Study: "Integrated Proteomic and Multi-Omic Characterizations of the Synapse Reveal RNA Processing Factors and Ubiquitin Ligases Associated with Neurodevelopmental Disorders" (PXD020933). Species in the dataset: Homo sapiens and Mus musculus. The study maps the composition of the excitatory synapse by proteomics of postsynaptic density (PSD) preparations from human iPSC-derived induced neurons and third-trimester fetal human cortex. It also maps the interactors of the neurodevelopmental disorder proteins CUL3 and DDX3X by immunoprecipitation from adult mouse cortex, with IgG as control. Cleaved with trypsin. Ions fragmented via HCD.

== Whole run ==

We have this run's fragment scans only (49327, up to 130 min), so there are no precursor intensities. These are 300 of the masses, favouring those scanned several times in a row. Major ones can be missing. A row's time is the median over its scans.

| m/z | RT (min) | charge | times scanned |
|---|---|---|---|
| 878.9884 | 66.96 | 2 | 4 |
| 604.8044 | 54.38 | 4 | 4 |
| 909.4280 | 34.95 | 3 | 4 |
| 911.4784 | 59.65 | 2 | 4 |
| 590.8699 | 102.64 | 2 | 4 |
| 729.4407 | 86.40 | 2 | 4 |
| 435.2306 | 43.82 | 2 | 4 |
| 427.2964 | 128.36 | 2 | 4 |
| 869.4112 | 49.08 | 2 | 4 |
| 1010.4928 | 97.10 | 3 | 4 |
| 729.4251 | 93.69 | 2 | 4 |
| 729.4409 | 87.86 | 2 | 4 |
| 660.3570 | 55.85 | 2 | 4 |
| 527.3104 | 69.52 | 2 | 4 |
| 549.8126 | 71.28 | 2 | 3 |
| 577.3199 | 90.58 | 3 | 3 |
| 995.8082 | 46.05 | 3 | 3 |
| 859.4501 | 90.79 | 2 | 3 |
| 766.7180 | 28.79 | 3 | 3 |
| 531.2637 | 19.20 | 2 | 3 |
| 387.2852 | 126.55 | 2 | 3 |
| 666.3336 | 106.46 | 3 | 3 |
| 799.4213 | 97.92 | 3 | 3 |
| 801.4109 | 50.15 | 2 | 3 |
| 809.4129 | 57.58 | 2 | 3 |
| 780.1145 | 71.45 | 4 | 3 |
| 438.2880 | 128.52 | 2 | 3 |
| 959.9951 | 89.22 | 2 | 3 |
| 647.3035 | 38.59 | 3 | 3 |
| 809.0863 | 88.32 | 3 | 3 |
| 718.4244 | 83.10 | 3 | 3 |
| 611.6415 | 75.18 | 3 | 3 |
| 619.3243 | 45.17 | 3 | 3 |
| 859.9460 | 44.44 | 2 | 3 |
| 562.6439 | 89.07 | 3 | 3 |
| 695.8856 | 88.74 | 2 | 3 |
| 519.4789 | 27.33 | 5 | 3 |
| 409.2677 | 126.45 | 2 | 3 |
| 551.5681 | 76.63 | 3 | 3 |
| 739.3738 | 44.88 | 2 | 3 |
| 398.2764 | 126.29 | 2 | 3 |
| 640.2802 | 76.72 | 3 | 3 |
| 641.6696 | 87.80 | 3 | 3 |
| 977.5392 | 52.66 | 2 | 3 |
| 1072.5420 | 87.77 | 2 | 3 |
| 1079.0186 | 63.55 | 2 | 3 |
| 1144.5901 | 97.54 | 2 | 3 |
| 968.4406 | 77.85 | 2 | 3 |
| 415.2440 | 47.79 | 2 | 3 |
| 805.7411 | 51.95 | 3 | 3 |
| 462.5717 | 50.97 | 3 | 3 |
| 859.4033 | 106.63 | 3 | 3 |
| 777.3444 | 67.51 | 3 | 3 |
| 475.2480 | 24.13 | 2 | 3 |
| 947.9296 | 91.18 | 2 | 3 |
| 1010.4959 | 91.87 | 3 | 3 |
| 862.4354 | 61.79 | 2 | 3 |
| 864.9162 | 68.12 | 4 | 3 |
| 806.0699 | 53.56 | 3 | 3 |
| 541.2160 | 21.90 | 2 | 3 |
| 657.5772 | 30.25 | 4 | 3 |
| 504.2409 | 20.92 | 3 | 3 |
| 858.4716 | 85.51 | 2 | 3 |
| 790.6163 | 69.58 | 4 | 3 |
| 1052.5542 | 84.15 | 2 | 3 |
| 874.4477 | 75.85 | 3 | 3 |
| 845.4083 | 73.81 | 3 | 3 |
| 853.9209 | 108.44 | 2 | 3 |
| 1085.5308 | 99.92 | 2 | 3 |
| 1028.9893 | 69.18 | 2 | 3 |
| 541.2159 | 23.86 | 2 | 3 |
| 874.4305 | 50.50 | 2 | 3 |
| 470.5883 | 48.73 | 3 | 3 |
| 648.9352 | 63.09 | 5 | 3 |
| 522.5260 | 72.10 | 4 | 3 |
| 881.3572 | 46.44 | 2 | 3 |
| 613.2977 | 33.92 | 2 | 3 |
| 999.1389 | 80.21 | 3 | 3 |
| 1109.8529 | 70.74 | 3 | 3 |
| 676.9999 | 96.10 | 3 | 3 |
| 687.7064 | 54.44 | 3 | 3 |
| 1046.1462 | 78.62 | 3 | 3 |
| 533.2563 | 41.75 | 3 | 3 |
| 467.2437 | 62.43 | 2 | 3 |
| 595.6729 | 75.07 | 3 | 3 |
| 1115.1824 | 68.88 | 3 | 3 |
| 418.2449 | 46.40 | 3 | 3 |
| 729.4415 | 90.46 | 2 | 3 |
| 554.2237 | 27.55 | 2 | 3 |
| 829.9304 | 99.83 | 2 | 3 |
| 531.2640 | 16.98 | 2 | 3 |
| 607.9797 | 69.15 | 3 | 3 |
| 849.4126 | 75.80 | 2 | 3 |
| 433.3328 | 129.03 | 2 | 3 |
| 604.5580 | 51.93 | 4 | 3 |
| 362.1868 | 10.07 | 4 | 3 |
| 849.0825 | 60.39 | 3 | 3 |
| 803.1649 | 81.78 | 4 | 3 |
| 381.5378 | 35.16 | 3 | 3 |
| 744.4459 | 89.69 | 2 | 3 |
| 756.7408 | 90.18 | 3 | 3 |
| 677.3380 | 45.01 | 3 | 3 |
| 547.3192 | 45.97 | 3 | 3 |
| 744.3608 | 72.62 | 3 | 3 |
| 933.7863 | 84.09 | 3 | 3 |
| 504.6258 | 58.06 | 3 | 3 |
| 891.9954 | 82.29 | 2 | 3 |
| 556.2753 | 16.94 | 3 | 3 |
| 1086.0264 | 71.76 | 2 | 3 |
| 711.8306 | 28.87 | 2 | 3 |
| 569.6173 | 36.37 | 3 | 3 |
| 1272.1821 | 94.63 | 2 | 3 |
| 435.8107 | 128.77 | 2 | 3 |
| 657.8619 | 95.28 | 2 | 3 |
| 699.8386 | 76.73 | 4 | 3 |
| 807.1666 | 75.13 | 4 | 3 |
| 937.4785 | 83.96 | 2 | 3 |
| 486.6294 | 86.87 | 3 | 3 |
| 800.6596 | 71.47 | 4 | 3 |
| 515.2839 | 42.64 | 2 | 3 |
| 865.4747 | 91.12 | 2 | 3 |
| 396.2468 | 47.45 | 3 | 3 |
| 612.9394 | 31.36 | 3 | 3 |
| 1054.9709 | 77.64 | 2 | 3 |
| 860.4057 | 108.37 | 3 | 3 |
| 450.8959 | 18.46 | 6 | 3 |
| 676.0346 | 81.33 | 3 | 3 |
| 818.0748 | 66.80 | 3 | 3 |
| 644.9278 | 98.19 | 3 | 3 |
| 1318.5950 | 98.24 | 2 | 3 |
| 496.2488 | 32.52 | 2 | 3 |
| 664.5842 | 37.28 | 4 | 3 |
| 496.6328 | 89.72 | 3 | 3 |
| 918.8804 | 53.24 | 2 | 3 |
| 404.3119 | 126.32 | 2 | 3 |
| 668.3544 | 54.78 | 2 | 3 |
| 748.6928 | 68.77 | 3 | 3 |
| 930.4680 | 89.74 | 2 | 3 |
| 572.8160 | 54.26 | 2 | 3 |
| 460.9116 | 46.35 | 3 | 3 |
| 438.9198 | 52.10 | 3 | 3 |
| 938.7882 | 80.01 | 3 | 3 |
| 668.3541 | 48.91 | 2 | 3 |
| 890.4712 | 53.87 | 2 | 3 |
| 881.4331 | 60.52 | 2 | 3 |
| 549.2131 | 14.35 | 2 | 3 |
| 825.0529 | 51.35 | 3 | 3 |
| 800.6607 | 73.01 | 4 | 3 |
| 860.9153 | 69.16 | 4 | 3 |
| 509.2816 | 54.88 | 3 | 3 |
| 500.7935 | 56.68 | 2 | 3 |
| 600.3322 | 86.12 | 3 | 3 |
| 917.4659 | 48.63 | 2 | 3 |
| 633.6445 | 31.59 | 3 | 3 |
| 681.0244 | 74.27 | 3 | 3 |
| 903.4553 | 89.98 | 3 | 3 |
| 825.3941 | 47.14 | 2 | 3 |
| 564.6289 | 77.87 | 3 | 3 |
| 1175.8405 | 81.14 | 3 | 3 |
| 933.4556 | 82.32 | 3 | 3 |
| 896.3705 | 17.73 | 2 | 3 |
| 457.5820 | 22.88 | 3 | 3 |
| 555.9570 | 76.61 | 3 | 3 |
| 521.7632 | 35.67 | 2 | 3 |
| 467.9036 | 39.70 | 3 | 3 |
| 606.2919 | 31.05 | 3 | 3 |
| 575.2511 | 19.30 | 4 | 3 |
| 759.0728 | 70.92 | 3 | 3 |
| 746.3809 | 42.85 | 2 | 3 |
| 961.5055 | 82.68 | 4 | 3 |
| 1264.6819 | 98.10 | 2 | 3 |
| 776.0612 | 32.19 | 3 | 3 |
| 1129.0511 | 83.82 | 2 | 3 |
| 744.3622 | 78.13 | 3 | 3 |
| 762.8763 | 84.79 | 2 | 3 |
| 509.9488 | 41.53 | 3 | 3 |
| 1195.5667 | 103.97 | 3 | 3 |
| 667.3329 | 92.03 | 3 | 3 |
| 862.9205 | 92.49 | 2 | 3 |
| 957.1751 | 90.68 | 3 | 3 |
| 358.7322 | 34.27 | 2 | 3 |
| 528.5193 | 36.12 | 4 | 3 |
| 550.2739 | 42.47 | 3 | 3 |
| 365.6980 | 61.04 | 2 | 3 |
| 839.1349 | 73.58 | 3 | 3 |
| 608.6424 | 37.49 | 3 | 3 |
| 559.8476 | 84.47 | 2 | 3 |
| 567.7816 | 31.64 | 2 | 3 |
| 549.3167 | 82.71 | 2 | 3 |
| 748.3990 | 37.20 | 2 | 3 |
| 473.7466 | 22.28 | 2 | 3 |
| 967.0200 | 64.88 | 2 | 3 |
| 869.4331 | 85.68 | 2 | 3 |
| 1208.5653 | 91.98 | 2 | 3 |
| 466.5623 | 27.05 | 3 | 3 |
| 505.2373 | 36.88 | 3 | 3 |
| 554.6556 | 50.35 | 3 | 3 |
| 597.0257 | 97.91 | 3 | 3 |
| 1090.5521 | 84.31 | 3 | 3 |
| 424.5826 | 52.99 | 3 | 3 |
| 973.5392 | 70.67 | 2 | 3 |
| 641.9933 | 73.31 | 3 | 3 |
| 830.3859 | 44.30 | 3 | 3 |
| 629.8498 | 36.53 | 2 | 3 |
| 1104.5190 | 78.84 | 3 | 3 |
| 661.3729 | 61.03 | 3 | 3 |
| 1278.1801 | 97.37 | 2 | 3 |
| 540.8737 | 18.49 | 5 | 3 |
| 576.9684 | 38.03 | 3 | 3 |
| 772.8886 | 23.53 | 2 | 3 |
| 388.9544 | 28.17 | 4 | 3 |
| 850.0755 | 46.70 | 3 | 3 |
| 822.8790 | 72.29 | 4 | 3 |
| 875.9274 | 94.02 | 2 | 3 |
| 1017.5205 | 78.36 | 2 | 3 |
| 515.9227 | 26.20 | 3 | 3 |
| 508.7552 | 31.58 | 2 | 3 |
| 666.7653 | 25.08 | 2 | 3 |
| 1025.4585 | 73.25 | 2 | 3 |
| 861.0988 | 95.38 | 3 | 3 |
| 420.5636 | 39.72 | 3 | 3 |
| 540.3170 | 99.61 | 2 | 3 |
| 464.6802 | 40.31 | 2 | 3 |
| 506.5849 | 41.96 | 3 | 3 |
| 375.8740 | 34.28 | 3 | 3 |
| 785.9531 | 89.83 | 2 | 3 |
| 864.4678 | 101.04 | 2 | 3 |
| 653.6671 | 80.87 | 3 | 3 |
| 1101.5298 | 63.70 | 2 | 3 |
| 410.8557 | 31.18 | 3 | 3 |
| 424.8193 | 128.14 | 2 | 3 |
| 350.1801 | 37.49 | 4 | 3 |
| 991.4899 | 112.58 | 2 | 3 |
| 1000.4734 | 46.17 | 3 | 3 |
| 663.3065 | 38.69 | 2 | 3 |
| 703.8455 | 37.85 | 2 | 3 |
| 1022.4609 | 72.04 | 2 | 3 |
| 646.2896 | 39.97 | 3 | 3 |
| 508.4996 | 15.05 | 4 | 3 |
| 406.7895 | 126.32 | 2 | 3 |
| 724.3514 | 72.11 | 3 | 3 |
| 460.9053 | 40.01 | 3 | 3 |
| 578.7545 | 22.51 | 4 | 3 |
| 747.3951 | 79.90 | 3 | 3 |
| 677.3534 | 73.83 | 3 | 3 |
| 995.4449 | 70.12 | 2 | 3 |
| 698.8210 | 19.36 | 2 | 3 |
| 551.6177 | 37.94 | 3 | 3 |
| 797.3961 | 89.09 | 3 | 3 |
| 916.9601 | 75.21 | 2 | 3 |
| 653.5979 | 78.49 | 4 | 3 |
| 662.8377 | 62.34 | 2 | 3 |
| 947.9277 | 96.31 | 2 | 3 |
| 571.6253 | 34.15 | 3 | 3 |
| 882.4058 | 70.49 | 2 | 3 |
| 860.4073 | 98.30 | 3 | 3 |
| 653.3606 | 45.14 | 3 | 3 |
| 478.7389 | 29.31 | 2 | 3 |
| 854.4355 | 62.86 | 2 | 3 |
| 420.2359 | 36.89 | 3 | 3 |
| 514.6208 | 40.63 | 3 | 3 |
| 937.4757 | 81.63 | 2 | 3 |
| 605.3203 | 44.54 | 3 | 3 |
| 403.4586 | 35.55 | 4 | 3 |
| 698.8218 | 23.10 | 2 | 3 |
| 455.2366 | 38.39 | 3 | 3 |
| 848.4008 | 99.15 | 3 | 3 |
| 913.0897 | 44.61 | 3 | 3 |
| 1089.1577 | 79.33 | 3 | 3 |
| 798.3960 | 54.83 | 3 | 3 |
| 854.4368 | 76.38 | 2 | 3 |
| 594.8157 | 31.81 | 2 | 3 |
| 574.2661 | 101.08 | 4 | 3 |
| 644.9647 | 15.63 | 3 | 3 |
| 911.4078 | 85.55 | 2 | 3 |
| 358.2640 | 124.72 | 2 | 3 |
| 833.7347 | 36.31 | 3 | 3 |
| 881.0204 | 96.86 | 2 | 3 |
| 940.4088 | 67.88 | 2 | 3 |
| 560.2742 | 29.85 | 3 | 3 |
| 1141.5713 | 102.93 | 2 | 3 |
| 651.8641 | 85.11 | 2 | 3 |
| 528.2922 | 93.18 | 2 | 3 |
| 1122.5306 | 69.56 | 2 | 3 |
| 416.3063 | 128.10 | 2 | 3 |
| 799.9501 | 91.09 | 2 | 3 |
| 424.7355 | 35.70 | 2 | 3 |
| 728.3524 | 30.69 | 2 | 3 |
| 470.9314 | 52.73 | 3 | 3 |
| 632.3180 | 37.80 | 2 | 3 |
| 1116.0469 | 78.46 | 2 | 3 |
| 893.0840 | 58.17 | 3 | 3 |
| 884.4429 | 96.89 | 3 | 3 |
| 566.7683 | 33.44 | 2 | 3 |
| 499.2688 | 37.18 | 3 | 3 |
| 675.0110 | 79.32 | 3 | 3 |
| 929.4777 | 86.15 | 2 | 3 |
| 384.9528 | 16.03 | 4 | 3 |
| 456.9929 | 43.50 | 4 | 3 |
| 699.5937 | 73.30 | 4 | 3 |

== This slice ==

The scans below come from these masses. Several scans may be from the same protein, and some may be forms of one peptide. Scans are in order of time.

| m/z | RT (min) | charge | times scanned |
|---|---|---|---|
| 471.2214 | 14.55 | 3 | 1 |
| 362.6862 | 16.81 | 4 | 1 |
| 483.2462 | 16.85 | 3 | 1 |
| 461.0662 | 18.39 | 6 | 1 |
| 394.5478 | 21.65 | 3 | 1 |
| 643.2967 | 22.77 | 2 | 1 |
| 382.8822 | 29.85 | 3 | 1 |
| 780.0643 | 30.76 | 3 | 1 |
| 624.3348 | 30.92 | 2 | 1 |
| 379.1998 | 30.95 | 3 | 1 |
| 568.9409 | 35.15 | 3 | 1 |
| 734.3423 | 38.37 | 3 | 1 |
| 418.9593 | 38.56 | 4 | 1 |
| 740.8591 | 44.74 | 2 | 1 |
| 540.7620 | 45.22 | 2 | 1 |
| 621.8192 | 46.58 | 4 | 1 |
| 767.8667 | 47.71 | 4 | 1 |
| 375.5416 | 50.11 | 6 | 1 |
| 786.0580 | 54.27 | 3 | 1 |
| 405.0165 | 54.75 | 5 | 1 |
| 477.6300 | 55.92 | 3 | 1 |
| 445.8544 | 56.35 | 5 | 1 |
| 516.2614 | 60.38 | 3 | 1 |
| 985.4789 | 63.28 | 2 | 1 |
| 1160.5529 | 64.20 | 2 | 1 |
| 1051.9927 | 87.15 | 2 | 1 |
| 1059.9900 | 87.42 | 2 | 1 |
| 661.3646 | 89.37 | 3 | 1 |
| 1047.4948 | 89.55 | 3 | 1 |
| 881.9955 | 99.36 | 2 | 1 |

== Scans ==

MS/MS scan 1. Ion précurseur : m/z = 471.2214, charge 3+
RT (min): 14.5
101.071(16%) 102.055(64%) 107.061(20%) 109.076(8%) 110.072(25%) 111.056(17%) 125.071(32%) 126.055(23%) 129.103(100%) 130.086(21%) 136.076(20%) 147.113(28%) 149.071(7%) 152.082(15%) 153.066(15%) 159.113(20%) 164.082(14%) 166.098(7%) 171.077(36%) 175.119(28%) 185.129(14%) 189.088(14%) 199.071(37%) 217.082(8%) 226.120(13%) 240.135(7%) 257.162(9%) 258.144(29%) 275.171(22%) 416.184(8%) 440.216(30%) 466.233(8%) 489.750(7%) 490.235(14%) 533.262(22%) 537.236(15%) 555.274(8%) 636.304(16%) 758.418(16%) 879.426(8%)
Identified fragments: none made
Candidate sequences: no confident match

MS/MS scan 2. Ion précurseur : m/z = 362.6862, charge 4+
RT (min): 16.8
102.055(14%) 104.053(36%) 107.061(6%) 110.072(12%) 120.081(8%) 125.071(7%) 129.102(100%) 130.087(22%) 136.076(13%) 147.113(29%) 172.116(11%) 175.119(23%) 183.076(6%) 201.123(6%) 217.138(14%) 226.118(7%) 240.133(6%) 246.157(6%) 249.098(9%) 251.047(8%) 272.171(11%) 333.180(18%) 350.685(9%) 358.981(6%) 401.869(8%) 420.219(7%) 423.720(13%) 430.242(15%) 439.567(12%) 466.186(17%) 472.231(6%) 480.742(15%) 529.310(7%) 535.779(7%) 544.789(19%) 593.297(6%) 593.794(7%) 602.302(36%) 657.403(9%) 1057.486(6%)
Identified fragments:
147.113 → y1 +K
333.180 → y3 +GE
423.720 → y7²⁺
480.742 → y8²⁺ +N
544.789 → y9²⁺ +K
401.869 → y10³⁺ +D
439.567 → y11³⁺ +I
602.302 → b5
129.102 → y1-H2O
130.087 → y1-NH3
472.231 → y8-NH3²⁺
535.779 → y9-H2O²⁺
593.297 → y10-H2O²⁺
593.794 → y10-NH3²⁺
217.138 → a2
102.055 → immonium E
104.053 → immonium M
Candidate sequences: {"MIDKNLREDGEK": "99%"}
Source protein: Guanine nucleotide-binding protein G(i) subunit alpha-2 (GNAI2, P04899)

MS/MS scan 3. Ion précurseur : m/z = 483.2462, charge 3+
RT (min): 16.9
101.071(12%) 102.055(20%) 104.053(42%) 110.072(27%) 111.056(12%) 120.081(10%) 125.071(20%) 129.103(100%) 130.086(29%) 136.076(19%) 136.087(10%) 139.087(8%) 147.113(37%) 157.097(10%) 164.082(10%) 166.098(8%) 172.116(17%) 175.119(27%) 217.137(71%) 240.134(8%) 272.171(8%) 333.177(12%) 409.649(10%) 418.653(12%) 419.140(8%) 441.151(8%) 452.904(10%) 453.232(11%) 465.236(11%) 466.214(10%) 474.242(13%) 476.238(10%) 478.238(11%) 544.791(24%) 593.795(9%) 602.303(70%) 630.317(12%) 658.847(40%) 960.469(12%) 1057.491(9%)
Same neutral mass as scan 2, at another charge and at about the same time. Recurring here: that scan's b5, y1, y3 and y9²⁺.
Identified fragments:
147.113 → y1 +K
333.177 → y3 +GE
960.469 → y8
544.791 → y9²⁺ +K
658.847 → y11²⁺ +ID
602.303 → b5
129.103 → y1-H2O
130.086 → y1-NH3
593.795 → y10-NH3²⁺
217.137 → a2
102.055 → immonium E
104.053 → immonium M
Candidate sequences: {"MIDKNLREDGEK": "99%"}
Source protein: Guanine nucleotide-binding protein G(i) subunit alpha-2 (GNAI2, P04899)

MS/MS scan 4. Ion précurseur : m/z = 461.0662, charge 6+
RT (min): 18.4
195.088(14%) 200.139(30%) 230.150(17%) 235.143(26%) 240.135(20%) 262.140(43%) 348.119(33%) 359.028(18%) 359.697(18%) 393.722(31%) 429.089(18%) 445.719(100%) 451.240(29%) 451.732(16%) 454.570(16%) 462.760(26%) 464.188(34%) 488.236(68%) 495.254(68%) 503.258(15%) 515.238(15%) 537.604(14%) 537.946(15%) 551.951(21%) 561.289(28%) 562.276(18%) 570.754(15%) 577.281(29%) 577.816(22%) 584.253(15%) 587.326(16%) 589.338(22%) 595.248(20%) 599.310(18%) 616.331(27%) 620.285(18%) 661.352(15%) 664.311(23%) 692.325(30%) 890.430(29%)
Identified fragments: none made
Candidate sequences: no confident match

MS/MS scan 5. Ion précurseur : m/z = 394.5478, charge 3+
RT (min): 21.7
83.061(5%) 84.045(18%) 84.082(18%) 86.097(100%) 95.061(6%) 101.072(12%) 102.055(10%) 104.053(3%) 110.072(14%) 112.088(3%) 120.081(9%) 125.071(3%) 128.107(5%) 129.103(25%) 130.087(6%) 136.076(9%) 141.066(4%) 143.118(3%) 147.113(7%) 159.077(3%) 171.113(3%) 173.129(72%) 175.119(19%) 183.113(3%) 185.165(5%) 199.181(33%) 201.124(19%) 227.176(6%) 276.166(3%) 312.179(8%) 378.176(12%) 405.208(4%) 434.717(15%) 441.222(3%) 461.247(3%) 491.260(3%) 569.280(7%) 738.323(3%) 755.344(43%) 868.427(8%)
Identified fragments:
175.119 → y1 +R
312.179 → y2 +H
441.222 → y3 +E
569.280 → y4 +Q
755.344 → y6 +GE
378.176 → y6²⁺
868.427 → y7 +I
434.717 → y7²⁺
491.260 → y8²⁺ +I
201.124 → b2 +TV
738.323 → y6-NH3
183.113 → b2-H2O
173.129 → a2
143.118 → int. IG-CO
171.113 → int. IG
199.181 → int. II-CO
227.176 → int. II
84.045 → immonium E-H2O
86.097 → immonium L/I
101.072 → immonium Q
102.055 → immonium E
110.072 → immonium H
112.088 → immonium R-NH3
Candidate sequences: {"TVIIGEQEHR": "99%"}
Source protein: Caytaxin (ATCAY, Q86WG3)

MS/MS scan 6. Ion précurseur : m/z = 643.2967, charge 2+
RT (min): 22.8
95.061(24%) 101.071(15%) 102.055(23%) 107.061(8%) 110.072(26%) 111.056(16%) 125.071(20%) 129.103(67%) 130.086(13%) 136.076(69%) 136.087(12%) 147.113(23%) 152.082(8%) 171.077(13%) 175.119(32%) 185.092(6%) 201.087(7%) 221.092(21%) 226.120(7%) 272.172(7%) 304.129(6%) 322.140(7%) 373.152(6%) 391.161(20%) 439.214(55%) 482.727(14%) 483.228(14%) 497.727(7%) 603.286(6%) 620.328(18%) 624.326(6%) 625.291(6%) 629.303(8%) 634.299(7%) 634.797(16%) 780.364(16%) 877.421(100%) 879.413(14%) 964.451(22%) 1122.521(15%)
Identified fragments:
175.119 → y1 +R
780.364 → y7
877.421 → y8 +P
439.214 → y8²⁺
964.451 → y9 +S
482.727 → y9²⁺
1122.521 → y11 +GT
221.092 → b2 +YG
322.140 → b3 +T
304.129 → b3-H2O
391.161 → b4-H2O
185.092 → int. SP
136.076 → immonium Y
483.228 → y9²⁺+i
Candidate sequences: {"YGTSPC(cam)SSAVTR": "99%"}
Source protein: Segment polarity protein dishevelled homolog DVL-1 (DVL1, O14640)

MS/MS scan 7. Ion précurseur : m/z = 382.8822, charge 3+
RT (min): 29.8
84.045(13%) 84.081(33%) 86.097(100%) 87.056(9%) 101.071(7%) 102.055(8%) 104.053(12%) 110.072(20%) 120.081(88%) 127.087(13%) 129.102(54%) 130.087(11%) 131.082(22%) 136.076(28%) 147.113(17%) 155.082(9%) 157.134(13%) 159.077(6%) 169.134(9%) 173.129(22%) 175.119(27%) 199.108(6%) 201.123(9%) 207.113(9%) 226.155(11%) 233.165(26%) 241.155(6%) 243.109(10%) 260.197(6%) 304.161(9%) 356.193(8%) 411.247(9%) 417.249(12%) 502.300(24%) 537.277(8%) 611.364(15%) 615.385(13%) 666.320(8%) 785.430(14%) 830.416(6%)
Identified fragments:
175.119 → y1 +R
417.249 → y4 +KGG
84.081 → immonium K-NH3
86.097 → immonium L/I
104.053 → immonium M
Candidate sequences: {"LMDSVALKGGR": "60%"}
Source protein: CXXC motif containing zinc binding protein (CZIB, Q9NWV4), if the peptide is right

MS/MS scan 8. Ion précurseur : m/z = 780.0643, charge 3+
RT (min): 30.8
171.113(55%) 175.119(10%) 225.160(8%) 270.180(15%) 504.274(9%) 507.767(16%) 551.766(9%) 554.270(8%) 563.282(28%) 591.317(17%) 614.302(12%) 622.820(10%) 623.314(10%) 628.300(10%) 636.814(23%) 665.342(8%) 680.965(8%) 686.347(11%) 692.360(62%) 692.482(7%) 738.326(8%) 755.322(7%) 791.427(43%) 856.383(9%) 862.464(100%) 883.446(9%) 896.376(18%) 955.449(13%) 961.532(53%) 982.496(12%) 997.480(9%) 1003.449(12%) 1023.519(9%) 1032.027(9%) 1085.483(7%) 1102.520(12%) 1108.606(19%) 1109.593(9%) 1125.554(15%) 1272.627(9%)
Identified fragments:
504.274 → y5
591.317 → y6 +S
692.360 → y7 +T
791.427 → y8 +V
862.464 → y9 +A
961.532 → y10 +V
1108.606 → y11 +F
171.113 → int. VA
270.180 → int. VAV
Candidate sequences: {"GVHSGKM(ox)DENRFVAVTSTNAAK as its M+3 isotope": "85%"}
Source protein: Dihydropyrimidinase (DPYS, Q14117)

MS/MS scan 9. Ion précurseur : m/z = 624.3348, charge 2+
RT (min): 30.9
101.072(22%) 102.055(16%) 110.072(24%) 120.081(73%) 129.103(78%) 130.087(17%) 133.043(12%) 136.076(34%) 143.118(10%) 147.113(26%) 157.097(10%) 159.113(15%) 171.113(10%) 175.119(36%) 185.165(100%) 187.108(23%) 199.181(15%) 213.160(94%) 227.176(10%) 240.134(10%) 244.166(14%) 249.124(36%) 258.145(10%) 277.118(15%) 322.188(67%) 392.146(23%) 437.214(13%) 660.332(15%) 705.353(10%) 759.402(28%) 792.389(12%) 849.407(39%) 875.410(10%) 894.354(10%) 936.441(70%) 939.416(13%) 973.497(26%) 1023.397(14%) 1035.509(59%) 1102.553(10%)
Identified fragments:
175.119 → y1 +R
705.353 → y6
792.389 → y7 +S
849.407 → y8 +G
936.441 → y9 +S
1035.509 → y10 +V
213.160 → b2 +LV
185.165 → a2
Candidate sequences: {"LVVSGSSDNTIR": "99%"}
Source protein: F-box/WD repeat-containing protein 1A (BTRC, Q9Y297) (or a close relative)
Probably co-isolated: FEDVVNQSSPK/2 at m/z 625.31, with y1 147.113, y2 244.166, b2 277.118, b3 392.146, y6 660.332, y7 759.402, y9 973.497

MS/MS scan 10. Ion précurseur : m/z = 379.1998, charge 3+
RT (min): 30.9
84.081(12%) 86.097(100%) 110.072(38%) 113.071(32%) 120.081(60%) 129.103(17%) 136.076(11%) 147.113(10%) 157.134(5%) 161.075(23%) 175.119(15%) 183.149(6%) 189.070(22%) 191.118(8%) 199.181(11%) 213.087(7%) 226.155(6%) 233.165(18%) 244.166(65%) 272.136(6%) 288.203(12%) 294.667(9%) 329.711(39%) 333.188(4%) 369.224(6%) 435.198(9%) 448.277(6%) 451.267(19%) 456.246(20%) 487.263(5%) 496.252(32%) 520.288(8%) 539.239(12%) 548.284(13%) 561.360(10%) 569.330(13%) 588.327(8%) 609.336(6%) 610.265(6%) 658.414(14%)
Identified fragments:
175.119 → y1 +R
288.203 → y2 +I
451.267 → y3 +Y
588.327 → y4 +H
294.667 → y4²⁺
86.097 → immonium L/I
110.072 → immonium H
136.076 → immonium Y
Candidate sequences: {"SLSM(ox)LHYIR": "45%", "SLSM(ox)LHYLR": "45%"}
Source protein: Genetic suppressor element 1 (GSE1, Q14687)

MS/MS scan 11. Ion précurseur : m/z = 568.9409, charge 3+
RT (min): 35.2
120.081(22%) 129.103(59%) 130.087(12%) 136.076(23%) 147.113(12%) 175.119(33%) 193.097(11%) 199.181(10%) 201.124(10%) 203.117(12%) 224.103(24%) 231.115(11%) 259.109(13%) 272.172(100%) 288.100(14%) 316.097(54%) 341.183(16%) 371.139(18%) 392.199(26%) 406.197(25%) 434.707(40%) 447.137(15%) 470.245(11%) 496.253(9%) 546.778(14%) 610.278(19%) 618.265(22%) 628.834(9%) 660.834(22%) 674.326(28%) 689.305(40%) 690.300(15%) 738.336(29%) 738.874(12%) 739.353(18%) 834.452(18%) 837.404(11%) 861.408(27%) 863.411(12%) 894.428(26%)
Identified fragments:
175.119 → y1 +R
610.278 → y5
738.336 → y6 +Q
837.404 → y7 +V
894.428 → y8 +G
674.326 → b5
406.197 → b6²⁺ +H
434.707 → b7²⁺ +G
120.081 → immonium F
Candidate sequences: {"RLW(diox)ADHGVQAC(cam)FGR": "35%"}
Source protein: Guanine nucleotide-binding protein G(i) subunit alpha-2 (GNAI2, P04899), if the peptide is right

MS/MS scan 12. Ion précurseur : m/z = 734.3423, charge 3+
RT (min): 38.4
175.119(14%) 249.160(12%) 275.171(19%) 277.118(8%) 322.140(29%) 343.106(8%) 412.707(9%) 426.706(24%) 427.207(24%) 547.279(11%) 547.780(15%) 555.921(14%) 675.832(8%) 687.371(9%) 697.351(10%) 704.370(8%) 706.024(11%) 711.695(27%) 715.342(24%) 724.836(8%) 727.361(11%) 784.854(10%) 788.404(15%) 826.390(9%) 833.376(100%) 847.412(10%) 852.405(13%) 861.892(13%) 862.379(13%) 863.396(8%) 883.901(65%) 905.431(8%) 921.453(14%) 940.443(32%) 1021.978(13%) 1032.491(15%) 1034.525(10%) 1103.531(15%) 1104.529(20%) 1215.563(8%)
Identified fragments:
175.119 → y1 +R
704.370 → y5
784.854 → y13²⁺
833.376 → y14²⁺ +P
883.901 → y15²⁺ +T
940.443 → y16²⁺ +I
1021.978 → y17²⁺ +Y
322.140 → b3 +SAY
Candidate sequences: {"SAYITPC(cam)TTSVSNDVC(cam)NRR": "90%"}
Source protein: GDNF family receptor alpha-1 (GFRA1, P56159)

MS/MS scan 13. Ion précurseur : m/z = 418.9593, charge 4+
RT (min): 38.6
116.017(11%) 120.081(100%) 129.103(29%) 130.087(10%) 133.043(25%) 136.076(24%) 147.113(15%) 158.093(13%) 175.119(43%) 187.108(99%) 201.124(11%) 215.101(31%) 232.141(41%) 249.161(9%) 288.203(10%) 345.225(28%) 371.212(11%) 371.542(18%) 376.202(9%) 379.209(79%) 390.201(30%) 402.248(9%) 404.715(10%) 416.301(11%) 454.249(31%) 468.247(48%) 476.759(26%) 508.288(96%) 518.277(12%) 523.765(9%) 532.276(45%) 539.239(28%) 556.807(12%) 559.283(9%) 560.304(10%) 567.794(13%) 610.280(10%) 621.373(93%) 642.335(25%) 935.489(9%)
Identified fragments:
175.119 → y1 +R
232.141 → y2 +G
379.209 → y3 +F
539.239 → y4 +C(cam)
610.280 → y5 +A
642.335 → b5
390.201 → b6²⁺ +H
935.489 → b8 +GV
468.247 → b8²⁺
532.276 → b9²⁺ +Q
567.794 → b10²⁺ +A
158.093 → y1-NH3
523.765 → b9-NH3²⁺
559.283 → b10-NH3²⁺
120.081 → immonium F
133.043 → immonium C(cam)
Candidate sequences: {"RLWADHGVQAC(cam)FGR": "99%"}
Source protein: Guanine nucleotide-binding protein G(i) subunit alpha-2 (GNAI2, P04899)

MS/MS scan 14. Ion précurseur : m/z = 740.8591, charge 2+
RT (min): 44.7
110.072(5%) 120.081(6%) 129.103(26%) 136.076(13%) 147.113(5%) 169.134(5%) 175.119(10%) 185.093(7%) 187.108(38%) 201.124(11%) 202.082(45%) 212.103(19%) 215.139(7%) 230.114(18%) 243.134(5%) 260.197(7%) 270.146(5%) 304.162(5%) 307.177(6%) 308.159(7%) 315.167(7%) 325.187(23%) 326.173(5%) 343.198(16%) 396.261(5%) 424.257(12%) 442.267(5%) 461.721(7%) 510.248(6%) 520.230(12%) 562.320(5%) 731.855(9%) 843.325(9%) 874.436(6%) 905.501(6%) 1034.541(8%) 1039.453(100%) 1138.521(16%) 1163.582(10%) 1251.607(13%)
Identified fragments:
175.119 → y1 +R
304.162 → y2 +E
843.325 → y6
1039.453 → y8 +PV
520.230 → y8²⁺
1138.521 → y9 +V
1251.607 → y10 +I
230.114 → b2 +QT
343.198 → b3 +I
442.267 → b4 +V
212.103 → b2-H2O
325.187 → b3-H2O
326.173 → b3-NH3
424.257 → b4-H2O
731.855 → prec-H2O²⁺
215.139 → int. TI
136.076 → immonium Y
Candidate sequences: {"QTIVPVC(cam)SYEER": "99%"}
Source protein: GDNF family receptor alpha-1 (GFRA1, P56159)

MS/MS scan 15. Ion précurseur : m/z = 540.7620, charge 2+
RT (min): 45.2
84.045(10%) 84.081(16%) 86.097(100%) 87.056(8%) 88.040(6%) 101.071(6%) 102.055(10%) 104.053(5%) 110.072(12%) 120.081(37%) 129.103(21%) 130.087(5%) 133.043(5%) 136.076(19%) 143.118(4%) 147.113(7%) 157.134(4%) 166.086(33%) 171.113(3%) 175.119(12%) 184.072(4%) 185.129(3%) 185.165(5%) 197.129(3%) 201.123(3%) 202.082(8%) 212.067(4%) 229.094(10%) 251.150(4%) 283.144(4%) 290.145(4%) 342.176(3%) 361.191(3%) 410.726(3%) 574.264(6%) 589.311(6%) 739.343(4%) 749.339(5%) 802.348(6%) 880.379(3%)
Identified fragments:
166.086 → y1 +F
739.343 → y6
229.094 → b2 +NN
342.176 → b3 +L
802.348 → b7
212.067 → b2-NH3
87.056 → a1
143.118 → int. GL-CO
171.113 → int. GL
84.081 → immonium K-NH3
86.097 → immonium L/I
88.040 → immonium D
120.081 → immonium F
133.043 → immonium C(cam)
Candidate sequences: {"NNLKDC(cam)GLF": "95%"}
Source protein: Guanine nucleotide-binding protein G(i) subunit alpha-2 (GNAI2, P04899) (or a close relative)

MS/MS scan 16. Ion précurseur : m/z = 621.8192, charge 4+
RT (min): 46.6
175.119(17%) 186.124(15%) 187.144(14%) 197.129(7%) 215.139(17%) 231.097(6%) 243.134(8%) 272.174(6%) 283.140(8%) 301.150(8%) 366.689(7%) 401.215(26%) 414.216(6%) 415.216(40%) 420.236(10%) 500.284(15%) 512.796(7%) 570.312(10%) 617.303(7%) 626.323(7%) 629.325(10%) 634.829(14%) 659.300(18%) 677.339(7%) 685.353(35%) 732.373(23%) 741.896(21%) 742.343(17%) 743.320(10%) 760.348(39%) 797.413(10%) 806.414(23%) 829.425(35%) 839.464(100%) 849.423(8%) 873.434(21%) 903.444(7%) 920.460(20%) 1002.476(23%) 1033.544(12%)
Identified fragments:
175.119 → y1 +R
401.215 → y3 +PE
500.284 → y4 +V
629.325 → y5 +E
839.464 → y7 +PL
420.236 → y7²⁺
512.796 → y9²⁺ +GK
570.312 → y10²⁺ +D
634.829 → y11²⁺ +E
685.353 → y12²⁺ +T
741.896 → y13²⁺ +L
806.414 → y14²⁺ +E
659.300 → b6
760.348 → b7 +T
873.434 → b8 +I
1002.476 → b9 +E
797.413 → y14-H2O²⁺
742.343 → b7-H2O
743.320 → b7-NH3
186.124 → int. GK
187.144 → int. TI-CO
197.129 → int. VP
215.139 → int. TI
231.097 → int. ET
243.134 → int. IE
301.150 → int. DGK
Candidate sequences: {"KQDTGETIELTEDGKPLEVPER": "99%"}
Source protein: Vesicular glutamate transporter 2 (SLC17A6, Q9P2U8)
Probably co-isolated: ALQNHVGEALPPEMVTR/3 at m/z 621.33, with y6 732.373, y7 829.425, b8 849.423, b9 920.460, b10 1033.544

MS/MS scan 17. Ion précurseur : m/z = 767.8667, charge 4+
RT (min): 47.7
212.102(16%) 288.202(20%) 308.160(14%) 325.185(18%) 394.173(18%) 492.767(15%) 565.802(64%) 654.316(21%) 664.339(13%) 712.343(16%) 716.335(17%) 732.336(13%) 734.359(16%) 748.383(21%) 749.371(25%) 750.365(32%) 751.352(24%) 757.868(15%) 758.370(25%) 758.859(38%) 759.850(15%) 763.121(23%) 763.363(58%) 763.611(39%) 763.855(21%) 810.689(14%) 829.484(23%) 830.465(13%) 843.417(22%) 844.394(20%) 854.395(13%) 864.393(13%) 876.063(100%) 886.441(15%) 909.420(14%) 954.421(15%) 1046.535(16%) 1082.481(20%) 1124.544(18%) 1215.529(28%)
Identified fragments:
394.173 → y3 +SC(cam)K
864.393 → y7
1215.529 → y19²⁺
810.689 → y19³⁺
876.063 → y21³⁺ +PV
732.336 → y6-H2O
212.102 → b2-H2O
325.185 → b3-H2O
763.363 → prec-NH3⁴⁺
712.343 → int. PNC(cam)LNL
763.611 → prec-NH3⁴⁺+i
763.855 → prec-NH3⁴⁺+2i
Candidate sequences: {"QTIVPVC(cam)SYEEREKPNC(cam)LNLQDSC(cam)K as its M+1 isotope": "60%"}
Source protein: GDNF family receptor alpha-1 (GFRA1, P56159), if the peptide is right

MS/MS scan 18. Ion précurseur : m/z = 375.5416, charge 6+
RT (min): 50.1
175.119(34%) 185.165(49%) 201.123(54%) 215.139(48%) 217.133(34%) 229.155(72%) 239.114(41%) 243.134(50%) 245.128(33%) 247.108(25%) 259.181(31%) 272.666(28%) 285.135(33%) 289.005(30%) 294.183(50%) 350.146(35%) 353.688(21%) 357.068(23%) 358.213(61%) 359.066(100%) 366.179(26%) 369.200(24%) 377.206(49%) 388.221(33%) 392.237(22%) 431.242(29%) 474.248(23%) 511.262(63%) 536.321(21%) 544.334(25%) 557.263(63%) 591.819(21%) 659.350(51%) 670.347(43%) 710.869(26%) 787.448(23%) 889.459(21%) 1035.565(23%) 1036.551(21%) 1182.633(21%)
Identified fragments:
294.183 → y2 +FK
431.242 → y3 +H
544.334 → y4 +L
272.666 → y4²⁺
659.350 → y5 +D
787.448 → y6 +K
1035.565 → y8 +TF
1182.633 → y9 +F
591.819 → y9²⁺
710.869 → y11²⁺ +TH
474.248 → y11³⁺
366.179 → int. DLH
388.221 → int. KTTG
Candidate sequences: {"VKTTGIVETHFTFKDLHFK": "90%"}
Source protein: Guanine nucleotide-binding protein G(i) subunit alpha-2 (GNAI2, P04899) (or a close relative)

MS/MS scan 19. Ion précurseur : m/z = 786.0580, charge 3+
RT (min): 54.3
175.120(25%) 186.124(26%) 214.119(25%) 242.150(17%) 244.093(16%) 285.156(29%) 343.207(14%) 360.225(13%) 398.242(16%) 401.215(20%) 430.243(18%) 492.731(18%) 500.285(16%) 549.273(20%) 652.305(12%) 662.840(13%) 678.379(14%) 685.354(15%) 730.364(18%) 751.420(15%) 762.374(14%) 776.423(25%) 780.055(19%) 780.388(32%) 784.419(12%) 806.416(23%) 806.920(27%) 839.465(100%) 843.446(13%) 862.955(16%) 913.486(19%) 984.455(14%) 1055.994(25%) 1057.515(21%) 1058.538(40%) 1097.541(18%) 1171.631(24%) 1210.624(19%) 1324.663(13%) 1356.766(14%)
Compared with scan 16, this peptide measures about 128.10 Da lighter. Recurring here: that scan's y1, y3, y4, y7, y12²⁺ and y14²⁺.
Identified fragments:
175.120 → y1 +R
401.215 → y3 +PE
500.285 → y4 +V
839.465 → y7 +PLE
685.354 → y12²⁺
806.416 → y14²⁺ +EL
862.955 → y15²⁺ +I
913.486 → y16²⁺ +T
244.093 → b2 +QD
780.055 → prec-H2O³⁺
780.388 → prec-NH3³⁺
806.920 → y14²⁺+i
Candidate sequences: {"QDTGETIELTEDGKPLEVPER": "90%"}
Source protein: Vesicular glutamate transporter 2 (SLC17A6, Q9P2U8)

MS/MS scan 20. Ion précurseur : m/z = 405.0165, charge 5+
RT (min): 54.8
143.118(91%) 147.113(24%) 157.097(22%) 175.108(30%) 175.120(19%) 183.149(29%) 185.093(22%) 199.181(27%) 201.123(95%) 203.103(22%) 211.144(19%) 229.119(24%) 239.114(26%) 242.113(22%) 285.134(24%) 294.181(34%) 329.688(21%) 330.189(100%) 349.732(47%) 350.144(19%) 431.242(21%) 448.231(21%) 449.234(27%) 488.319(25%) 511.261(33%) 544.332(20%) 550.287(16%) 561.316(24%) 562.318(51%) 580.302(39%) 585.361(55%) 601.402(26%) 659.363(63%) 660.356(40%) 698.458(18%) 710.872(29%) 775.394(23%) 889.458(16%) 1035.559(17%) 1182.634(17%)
Relative to scan 18, the neutral mass is about 227.16 Da lighter. Shared peaks include that scan's y2, y3, y4, y8, y9 and y11²⁺.
Identified fragments:
147.113 → y1 +K
294.181 → y2 +F
431.242 → y3 +H
544.332 → y4 +L
1035.559 → y8
1182.634 → y9 +F
660.356 → y10²⁺ +H
710.872 → y11²⁺ +T
775.394 → y12²⁺ +E
550.287 → y13³⁺ +V
203.103 → b2 +TT
185.093 → b2-H2O
242.113 → b3-H2O
175.108 → a2
Candidate sequences: {"TTGIVETHFTFKDLHFK": "99%"}
Source protein: Guanine nucleotide-binding protein G(i) subunit alpha-2 (GNAI2, P04899) (or a close relative)

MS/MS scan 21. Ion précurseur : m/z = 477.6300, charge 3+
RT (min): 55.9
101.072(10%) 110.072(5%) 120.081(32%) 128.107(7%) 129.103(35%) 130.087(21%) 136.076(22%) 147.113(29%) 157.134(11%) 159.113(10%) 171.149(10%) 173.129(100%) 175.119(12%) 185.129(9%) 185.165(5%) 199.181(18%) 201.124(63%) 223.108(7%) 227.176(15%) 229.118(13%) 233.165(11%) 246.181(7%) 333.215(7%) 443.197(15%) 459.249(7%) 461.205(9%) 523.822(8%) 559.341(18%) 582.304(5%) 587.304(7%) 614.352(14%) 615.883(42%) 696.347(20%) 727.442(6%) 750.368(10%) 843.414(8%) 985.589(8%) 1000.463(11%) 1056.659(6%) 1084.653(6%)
Identified fragments:
147.113 → y1 +K
246.181 → y2 +V
333.215 → y3 +S
523.822 → y9²⁺
559.341 → y10²⁺ +A
615.883 → y11²⁺ +L
201.124 → b2 +TV
985.589 → b9
129.103 → y1-H2O
130.087 → y1-NH3
173.129 → a2
157.134 → int. LA-CO
185.129 → int. LA
120.081 → immonium F
Candidate sequences: {"TVLAISRPFISVK": "99%"}
Source protein: Caytaxin (ATCAY, Q86WG3)
Probably co-isolated: DLVVSYYQFHR/3 at m/z 476.24, with y1 175.119, b2 229.118, y3 459.249, y4 587.304, y5 750.368, y7 1000.463

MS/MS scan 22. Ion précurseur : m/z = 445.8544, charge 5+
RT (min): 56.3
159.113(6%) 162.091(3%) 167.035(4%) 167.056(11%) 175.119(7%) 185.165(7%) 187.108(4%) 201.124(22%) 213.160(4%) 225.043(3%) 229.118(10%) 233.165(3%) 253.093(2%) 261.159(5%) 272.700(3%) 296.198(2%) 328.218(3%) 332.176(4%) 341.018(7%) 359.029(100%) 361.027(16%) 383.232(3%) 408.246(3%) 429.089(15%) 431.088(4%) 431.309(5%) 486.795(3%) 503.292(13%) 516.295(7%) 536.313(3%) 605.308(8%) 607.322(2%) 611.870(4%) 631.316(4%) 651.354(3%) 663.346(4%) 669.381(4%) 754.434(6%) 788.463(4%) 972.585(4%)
Identified fragments:
175.119 → y1 +R
431.309 → y3 +KK
272.700 → y4²⁺ +I
788.463 → y6 +DE
972.585 → y8 +AL
486.795 → y8²⁺
611.870 → y10²⁺ +HL
408.246 → y10³⁺
669.381 → y11²⁺ +D
754.434 → y13²⁺ +GI
503.292 → y13³⁺
536.313 → y14³⁺ +V
213.160 → b2 +VI
328.218 → y5-H2O²⁺
383.232 → b4-H2O
185.165 → a2
Candidate sequences: {"VISTMSVGIDHLALDEIKKR": "99%"}
Source protein: Glyoxylate reductase/hydroxypyruvate reductase (GRHPR, Q9UBQ7)

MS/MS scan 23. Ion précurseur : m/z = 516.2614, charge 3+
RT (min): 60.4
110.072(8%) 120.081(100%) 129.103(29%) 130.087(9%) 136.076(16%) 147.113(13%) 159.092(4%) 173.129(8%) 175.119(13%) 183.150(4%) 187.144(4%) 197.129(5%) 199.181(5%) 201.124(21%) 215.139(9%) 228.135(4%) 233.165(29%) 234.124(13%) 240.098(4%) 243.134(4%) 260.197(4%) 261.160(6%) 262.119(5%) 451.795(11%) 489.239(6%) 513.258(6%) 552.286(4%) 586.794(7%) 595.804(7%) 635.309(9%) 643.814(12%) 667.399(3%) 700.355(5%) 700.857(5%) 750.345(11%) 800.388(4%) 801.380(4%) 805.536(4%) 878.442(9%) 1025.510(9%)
Identified fragments:
147.113 → y1 +K
260.197 → y2 +L
750.345 → y6
878.442 → y7 +K
1025.510 → y8 +F
513.258 → y8²⁺
586.794 → y9²⁺ +F
643.814 → y10²⁺ +N
700.355 → y11²⁺ +L
261.160 → b2 +FL
129.103 → y1-H2O
130.087 → y1-NH3
233.165 → a2
228.135 → int. LN
234.124 → int. NF-CO
262.119 → int. NF
120.081 → immonium F
700.857 → y11²⁺+i
Candidate sequences: {"FLNFFKDNTC(cam)LK": "99%"}
Source protein: GDNF family receptor alpha-1 (GFRA1, P56159)

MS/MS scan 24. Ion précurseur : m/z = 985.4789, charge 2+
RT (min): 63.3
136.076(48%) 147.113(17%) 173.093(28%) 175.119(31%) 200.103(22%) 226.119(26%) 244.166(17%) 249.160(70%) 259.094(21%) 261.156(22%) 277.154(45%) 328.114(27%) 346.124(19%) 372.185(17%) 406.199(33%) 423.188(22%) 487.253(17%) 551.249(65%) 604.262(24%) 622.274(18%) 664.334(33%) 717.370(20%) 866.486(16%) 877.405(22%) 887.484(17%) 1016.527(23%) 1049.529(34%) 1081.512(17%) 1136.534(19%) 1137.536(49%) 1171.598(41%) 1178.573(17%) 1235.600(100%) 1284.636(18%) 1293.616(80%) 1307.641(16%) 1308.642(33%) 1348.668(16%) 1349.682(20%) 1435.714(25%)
Identified fragments:
147.113 → y1 +K
423.188 → y3 +M(ox)E
551.249 → y5 +GA
664.334 → y6 +L
1049.529 → y10
1178.573 → y11 +E
1235.600 → y12 +G
1348.668 → y13 +I
1435.714 → y14 +S
277.154 → b2 +YI
406.199 → b3 +E
622.274 → b5 +ES
487.253 → y5-CH4SO
1171.598 → y12-CH4SO
604.262 → b5-H2O
249.160 → a2
259.094 → int. EE
328.114 → int. EES-H2O
346.124 → int. EES
136.076 → immonium Y
1349.682 → y13+i
Candidate sequences: {"YIEESIGESANLLGAM(ox)EK": "99%"}
Source protein: Vesicular glutamate transporter 2 (SLC17A6, Q9P2U8)

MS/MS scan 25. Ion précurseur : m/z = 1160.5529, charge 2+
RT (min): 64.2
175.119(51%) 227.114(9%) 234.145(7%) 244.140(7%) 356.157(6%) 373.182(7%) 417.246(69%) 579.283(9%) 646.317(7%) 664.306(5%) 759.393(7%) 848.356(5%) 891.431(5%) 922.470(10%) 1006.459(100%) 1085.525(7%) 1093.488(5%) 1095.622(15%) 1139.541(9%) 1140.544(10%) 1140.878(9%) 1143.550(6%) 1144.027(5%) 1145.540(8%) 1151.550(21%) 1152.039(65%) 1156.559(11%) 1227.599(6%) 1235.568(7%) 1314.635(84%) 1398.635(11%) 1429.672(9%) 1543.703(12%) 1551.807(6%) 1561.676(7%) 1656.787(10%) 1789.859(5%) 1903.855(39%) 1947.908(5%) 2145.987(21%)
Identified fragments:
175.119 → y1 +R
417.246 → y3 +LE
646.317 → y5 +ND
759.393 → y6 +L
922.470 → y7 +Y
1085.525 → y8 +Y
1156.559 → y9 +A
1227.599 → y10 +A
1314.635 → y11 +S
1429.672 → y12 +D
1543.703 → y13 +N
1656.787 → y14 +L
1947.908 → y16 +YQ
244.140 → b2 +SR
373.182 → b3 +E
664.306 → b5 +YQ
891.431 → b7 +LN
1006.459 → b8 +D
1093.488 → b9 +S
1235.568 → b11 +AA
1398.635 → b12 +Y
1561.676 → b13 +Y
1903.855 → b16 +LND
2145.987 → b18 +LE
1139.541 → y9-NH3
227.114 → b2-NH3
356.157 → b3-NH3
1151.550 → prec-H2O²⁺
1152.039 → prec-NH3²⁺
1140.544 → y9-NH3+i
Candidate sequences: {"SREYQLNDSAAYYLNDLER": "99%"}
Source protein: Guanine nucleotide-binding protein G(i) subunit alpha-2 (GNAI2, P04899)

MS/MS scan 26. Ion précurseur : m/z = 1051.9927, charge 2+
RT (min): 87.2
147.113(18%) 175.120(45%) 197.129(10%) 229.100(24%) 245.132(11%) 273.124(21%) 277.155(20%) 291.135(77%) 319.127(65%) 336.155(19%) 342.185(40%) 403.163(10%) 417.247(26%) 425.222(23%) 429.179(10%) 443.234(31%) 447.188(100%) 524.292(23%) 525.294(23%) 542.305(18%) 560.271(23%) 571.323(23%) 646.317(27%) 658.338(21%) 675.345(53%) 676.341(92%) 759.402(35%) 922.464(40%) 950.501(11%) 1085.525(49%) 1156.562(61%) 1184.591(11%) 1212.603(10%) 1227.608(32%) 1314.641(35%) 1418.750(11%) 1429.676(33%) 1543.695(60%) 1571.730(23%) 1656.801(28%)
Compared with scan 25, this peptide measures about 217.12 Da lighter. The peaks in common include that scan's y7, y8, y9, y10, y11, y12, y13 and y14. Moved by the same mass: scan 25's b5 to 447.188 (b3 here).
Identified fragments:
175.120 → y1 +R
417.247 → y3 +LE
646.317 → y5 +ND
759.402 → y6 +L
922.464 → y7 +Y
1085.525 → y8 +Y
1156.562 → y9 +A
1227.608 → y10 +A
1314.641 → y11 +S
1429.676 → y12 +D
1543.695 → y13 +N
1656.801 → y14 +L
319.127 → b2 +(+26)-EY
447.188 → b3 +Q
560.271 → b4 +L
1571.730 → b13
429.179 → b3-H2O
291.135 → a2
277.155 → int. YL
Candidate sequences: {"(+26)-EYQLNDSAAYYLNDLER": "90%"}
Source protein: Guanine nucleotide-binding protein G(i) subunit alpha-2 (GNAI2, P04899)

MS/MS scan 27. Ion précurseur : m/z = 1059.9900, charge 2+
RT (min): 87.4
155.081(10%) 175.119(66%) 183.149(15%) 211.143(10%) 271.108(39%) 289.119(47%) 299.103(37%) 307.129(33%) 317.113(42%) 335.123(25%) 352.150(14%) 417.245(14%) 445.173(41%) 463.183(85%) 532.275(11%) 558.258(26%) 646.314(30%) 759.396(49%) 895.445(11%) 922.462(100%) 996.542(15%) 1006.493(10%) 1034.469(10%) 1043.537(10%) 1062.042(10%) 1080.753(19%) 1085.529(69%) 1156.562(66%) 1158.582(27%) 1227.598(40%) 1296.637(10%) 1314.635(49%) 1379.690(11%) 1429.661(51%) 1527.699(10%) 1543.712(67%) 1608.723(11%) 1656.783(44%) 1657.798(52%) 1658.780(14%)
Identified fragments:
175.119 → y1 +R
417.245 → y3 +LE
532.275 → y4 +D
646.314 → y5 +N
759.396 → y6 +L
922.462 → y7 +Y
1085.529 → y8 +Y
1156.562 → y9 +A
1227.598 → y10 +A
1314.635 → y11 +S
1429.661 → y12 +D
1543.712 → y13 +N
1656.783 → y14 +L
335.123 → b2 +(ac)-EY
463.183 → b3 +Q
317.113 → b2-H2O
445.173 → b3-H2O
558.258 → b4-H2O
307.129 → a2
1657.798 → y14+i
Candidate sequences: {"(ac)-EYQLNDSAAYYLNDLER": "50%"}
Source protein: Guanine nucleotide-binding protein G(i) subunit alpha-2 (GNAI2, P04899), if the peptide is right

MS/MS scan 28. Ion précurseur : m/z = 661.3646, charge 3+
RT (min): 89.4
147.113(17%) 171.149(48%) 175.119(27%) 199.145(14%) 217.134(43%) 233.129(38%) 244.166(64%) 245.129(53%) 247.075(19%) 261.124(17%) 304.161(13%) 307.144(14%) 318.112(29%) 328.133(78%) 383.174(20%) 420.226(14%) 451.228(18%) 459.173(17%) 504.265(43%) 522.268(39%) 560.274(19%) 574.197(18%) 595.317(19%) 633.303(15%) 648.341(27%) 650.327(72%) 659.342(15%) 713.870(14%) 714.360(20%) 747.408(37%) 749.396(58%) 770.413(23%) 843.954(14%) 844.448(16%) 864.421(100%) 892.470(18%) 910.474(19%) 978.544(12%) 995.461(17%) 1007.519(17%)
Identified fragments:
147.113 → y1 +K
244.166 → y2 +P
978.544 → y8
713.870 → y12²⁺
770.413 → y13²⁺ +I
843.954 → y14²⁺ +F
892.470 → y15²⁺ +P
595.317 → y15³⁺
199.145 → b2 +VV
171.149 → a2
844.448 → y14²⁺+i
Candidate sequences: {"VVPFISDVFQQVEHIPK": "90%"}
Source protein: GDNF family receptor alpha-1 (GFRA1, P56159)

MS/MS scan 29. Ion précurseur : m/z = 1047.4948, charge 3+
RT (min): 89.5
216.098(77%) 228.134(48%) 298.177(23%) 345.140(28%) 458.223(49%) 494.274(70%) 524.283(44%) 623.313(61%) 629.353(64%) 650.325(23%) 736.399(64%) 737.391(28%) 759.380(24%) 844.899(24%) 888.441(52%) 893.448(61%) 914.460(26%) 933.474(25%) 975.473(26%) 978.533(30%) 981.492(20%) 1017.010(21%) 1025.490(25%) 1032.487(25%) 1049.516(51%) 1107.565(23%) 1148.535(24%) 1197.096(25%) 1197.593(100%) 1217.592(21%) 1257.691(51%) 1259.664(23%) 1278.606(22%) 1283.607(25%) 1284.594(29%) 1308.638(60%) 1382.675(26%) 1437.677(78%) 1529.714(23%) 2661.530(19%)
Identified fragments:
494.274 → y4
623.313 → y5 +E
736.399 → y6 +L
978.533 → y8 +EL
1107.565 → y9 +E
1308.638 → y11 +NS
1437.677 → y12 +E
216.098 → b2 +SQ
345.140 → b3 +E
458.223 → b4 +L
914.460 → b8
Candidate sequences: {"SQELQSQISQC(cam)NNALENSEELLEFATR as its M+2 isotope": "50%", "SQELQSQISQC(cam)NN(deam)ALENSEELLEFATR as its M+1 isotope": "15%", "SQELQSQISQC(cam)N(deam)NALENSEELLEFATR as its M+1 isotope": "15%"}
Source protein: FSD1-like protein (FSD1L, Q9BXM9)

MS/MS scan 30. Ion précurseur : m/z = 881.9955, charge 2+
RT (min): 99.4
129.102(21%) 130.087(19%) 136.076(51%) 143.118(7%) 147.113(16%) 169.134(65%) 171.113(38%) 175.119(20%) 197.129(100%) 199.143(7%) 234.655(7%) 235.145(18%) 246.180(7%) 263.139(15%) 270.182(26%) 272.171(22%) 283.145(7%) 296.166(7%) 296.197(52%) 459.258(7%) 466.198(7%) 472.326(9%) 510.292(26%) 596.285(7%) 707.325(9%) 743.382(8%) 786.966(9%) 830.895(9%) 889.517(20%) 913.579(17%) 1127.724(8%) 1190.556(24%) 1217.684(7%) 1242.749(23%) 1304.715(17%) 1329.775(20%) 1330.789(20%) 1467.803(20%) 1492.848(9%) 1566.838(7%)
Identified fragments:
147.113 → y1 +K
246.180 → y2 +V
889.517 → y8
1217.684 → y11 +NTI
1304.715 → y12 +S
1467.803 → y13 +Y
1566.838 → y14 +V
197.129 → b2 +(+26)-AV
296.197 → b3 +V
459.258 → b4 +Y
129.102 → y1-H2O
130.087 → y1-NH3
743.382 → b7-H2O
169.134 → a2
199.143 → int. VV
235.145 → int. VY-CO
263.139 → int. VY
136.076 → immonium Y
Candidate sequences: {"(+26)-AVVYSNTIQSIMAIVK": "35%"}
Source protein: Guanine nucleotide-binding protein G(i) subunit alpha-2 (GNAI2, P04899), if the peptide is right

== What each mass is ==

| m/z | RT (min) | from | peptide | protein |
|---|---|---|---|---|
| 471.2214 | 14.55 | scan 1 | unlabelled | - |
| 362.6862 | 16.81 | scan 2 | MIDKNLREDGEK | GNAI2 |
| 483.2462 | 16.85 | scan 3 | MIDKNLREDGEK | GNAI2 |
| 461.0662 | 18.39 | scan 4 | unlabelled | - |
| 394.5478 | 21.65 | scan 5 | TVIIGEQEHR | ATCAY |
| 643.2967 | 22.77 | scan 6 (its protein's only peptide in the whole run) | YGTSPC(cam)SSAVTR | DVL1 (rests on one peptide) |
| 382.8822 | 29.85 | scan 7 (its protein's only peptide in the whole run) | LMDSVALKGGR (uncertain) | CZIB, if the peptide is right (rests on one peptide) |
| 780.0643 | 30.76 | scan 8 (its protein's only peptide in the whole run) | GVHSGKM(ox)DENRFVAVTSTNAAK as its M+3 isotope | DPYS (rests on one peptide) |
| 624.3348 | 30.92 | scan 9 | LVVSGSSDNTIR | BTRC (or a close relative) |
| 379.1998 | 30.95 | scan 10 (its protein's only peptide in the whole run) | SLSM(ox)LHYIR (I or L uncertain) | GSE1 (rests on one peptide) |
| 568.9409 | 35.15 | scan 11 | RLW(diox)ADHGVQAC(cam)FGR (only a guess) | GNAI2, if the peptide is right |
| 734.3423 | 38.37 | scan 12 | SAYITPC(cam)TTSVSNDVC(cam)NRR | GFRA1 |
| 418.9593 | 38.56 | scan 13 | RLWADHGVQAC(cam)FGR | GNAI2 |
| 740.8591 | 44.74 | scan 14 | QTIVPVC(cam)SYEER | GFRA1 |
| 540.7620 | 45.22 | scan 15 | NNLKDC(cam)GLF | GNAI2 (or a close relative) |
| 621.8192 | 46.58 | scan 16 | KQDTGETIELTEDGKPLEVPER | SLC17A6 |
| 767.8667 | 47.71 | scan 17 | QTIVPVC(cam)SYEEREKPNC(cam)LNLQDSC(cam)K as its M+1 isotope (uncertain) | GFRA1, if the peptide is right |
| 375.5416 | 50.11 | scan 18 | VKTTGIVETHFTFKDLHFK | GNAI2 (or a close relative) |
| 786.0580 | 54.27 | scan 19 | QDTGETIELTEDGKPLEVPER | SLC17A6 |
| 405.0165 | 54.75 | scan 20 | TTGIVETHFTFKDLHFK | GNAI2 (or a close relative) |
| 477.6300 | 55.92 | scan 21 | TVLAISRPFISVK | ATCAY |
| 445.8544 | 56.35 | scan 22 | VISTMSVGIDHLALDEIKKR | GRHPR |
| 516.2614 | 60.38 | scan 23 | FLNFFKDNTC(cam)LK | GFRA1 |
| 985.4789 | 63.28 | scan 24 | YIEESIGESANLLGAM(ox)EK | SLC17A6 |
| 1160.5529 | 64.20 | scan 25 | SREYQLNDSAAYYLNDLER | GNAI2 |
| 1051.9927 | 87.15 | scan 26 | (+26)-EYQLNDSAAYYLNDLER | GNAI2 |
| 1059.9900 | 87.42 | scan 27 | (ac)-EYQLNDSAAYYLNDLER (only a guess) | GNAI2, if the peptide is right |
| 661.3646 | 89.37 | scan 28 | VVPFISDVFQQVEHIPK | GFRA1 |
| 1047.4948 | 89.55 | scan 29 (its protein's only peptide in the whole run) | SQELQSQISQC(cam)NNALENSEELLEFATR as its M+2 isotope (uncertain) | FSD1L (rests on one peptide) |
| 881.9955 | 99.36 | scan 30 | (+26)-AVVYSNTIQSIMAIVK (only a guess) | GNAI2, if the peptide is right |

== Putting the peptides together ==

- Scans 2, 3, 13, 15, 18, 20, 25 and 26: 7 peptides of Guanine nucleotide-binding protein G(i) subunit alpha-2 (GNAI2, P04899). These scans cover residues 18-29, 130-162, 180-198 and 347-355 of its 355 residues. 3 of the peptides could also come from a close relative. Scans 11, 27 and 30 may belong here too.
- Scans 5 and 21: 2 peptides of Caytaxin (ATCAY, Q86WG3). These scans cover residues 156-165 and 279-291 of its 371 residues.
- Scans 12, 14, 23 and 28: 4 peptides of GDNF family receptor alpha-1 (GFRA1, P56159). These scans cover residues 134-150, 172-190, 227-238 and 328-339 of its 465 residues. Scan 17 may belong here too.
- Scans 16, 19 and 24: 3 peptides of Vesicular glutamate transporter 2 (SLC17A6, Q9P2U8). These scans cover residues 34-55 and 281-298 of its 582 residues.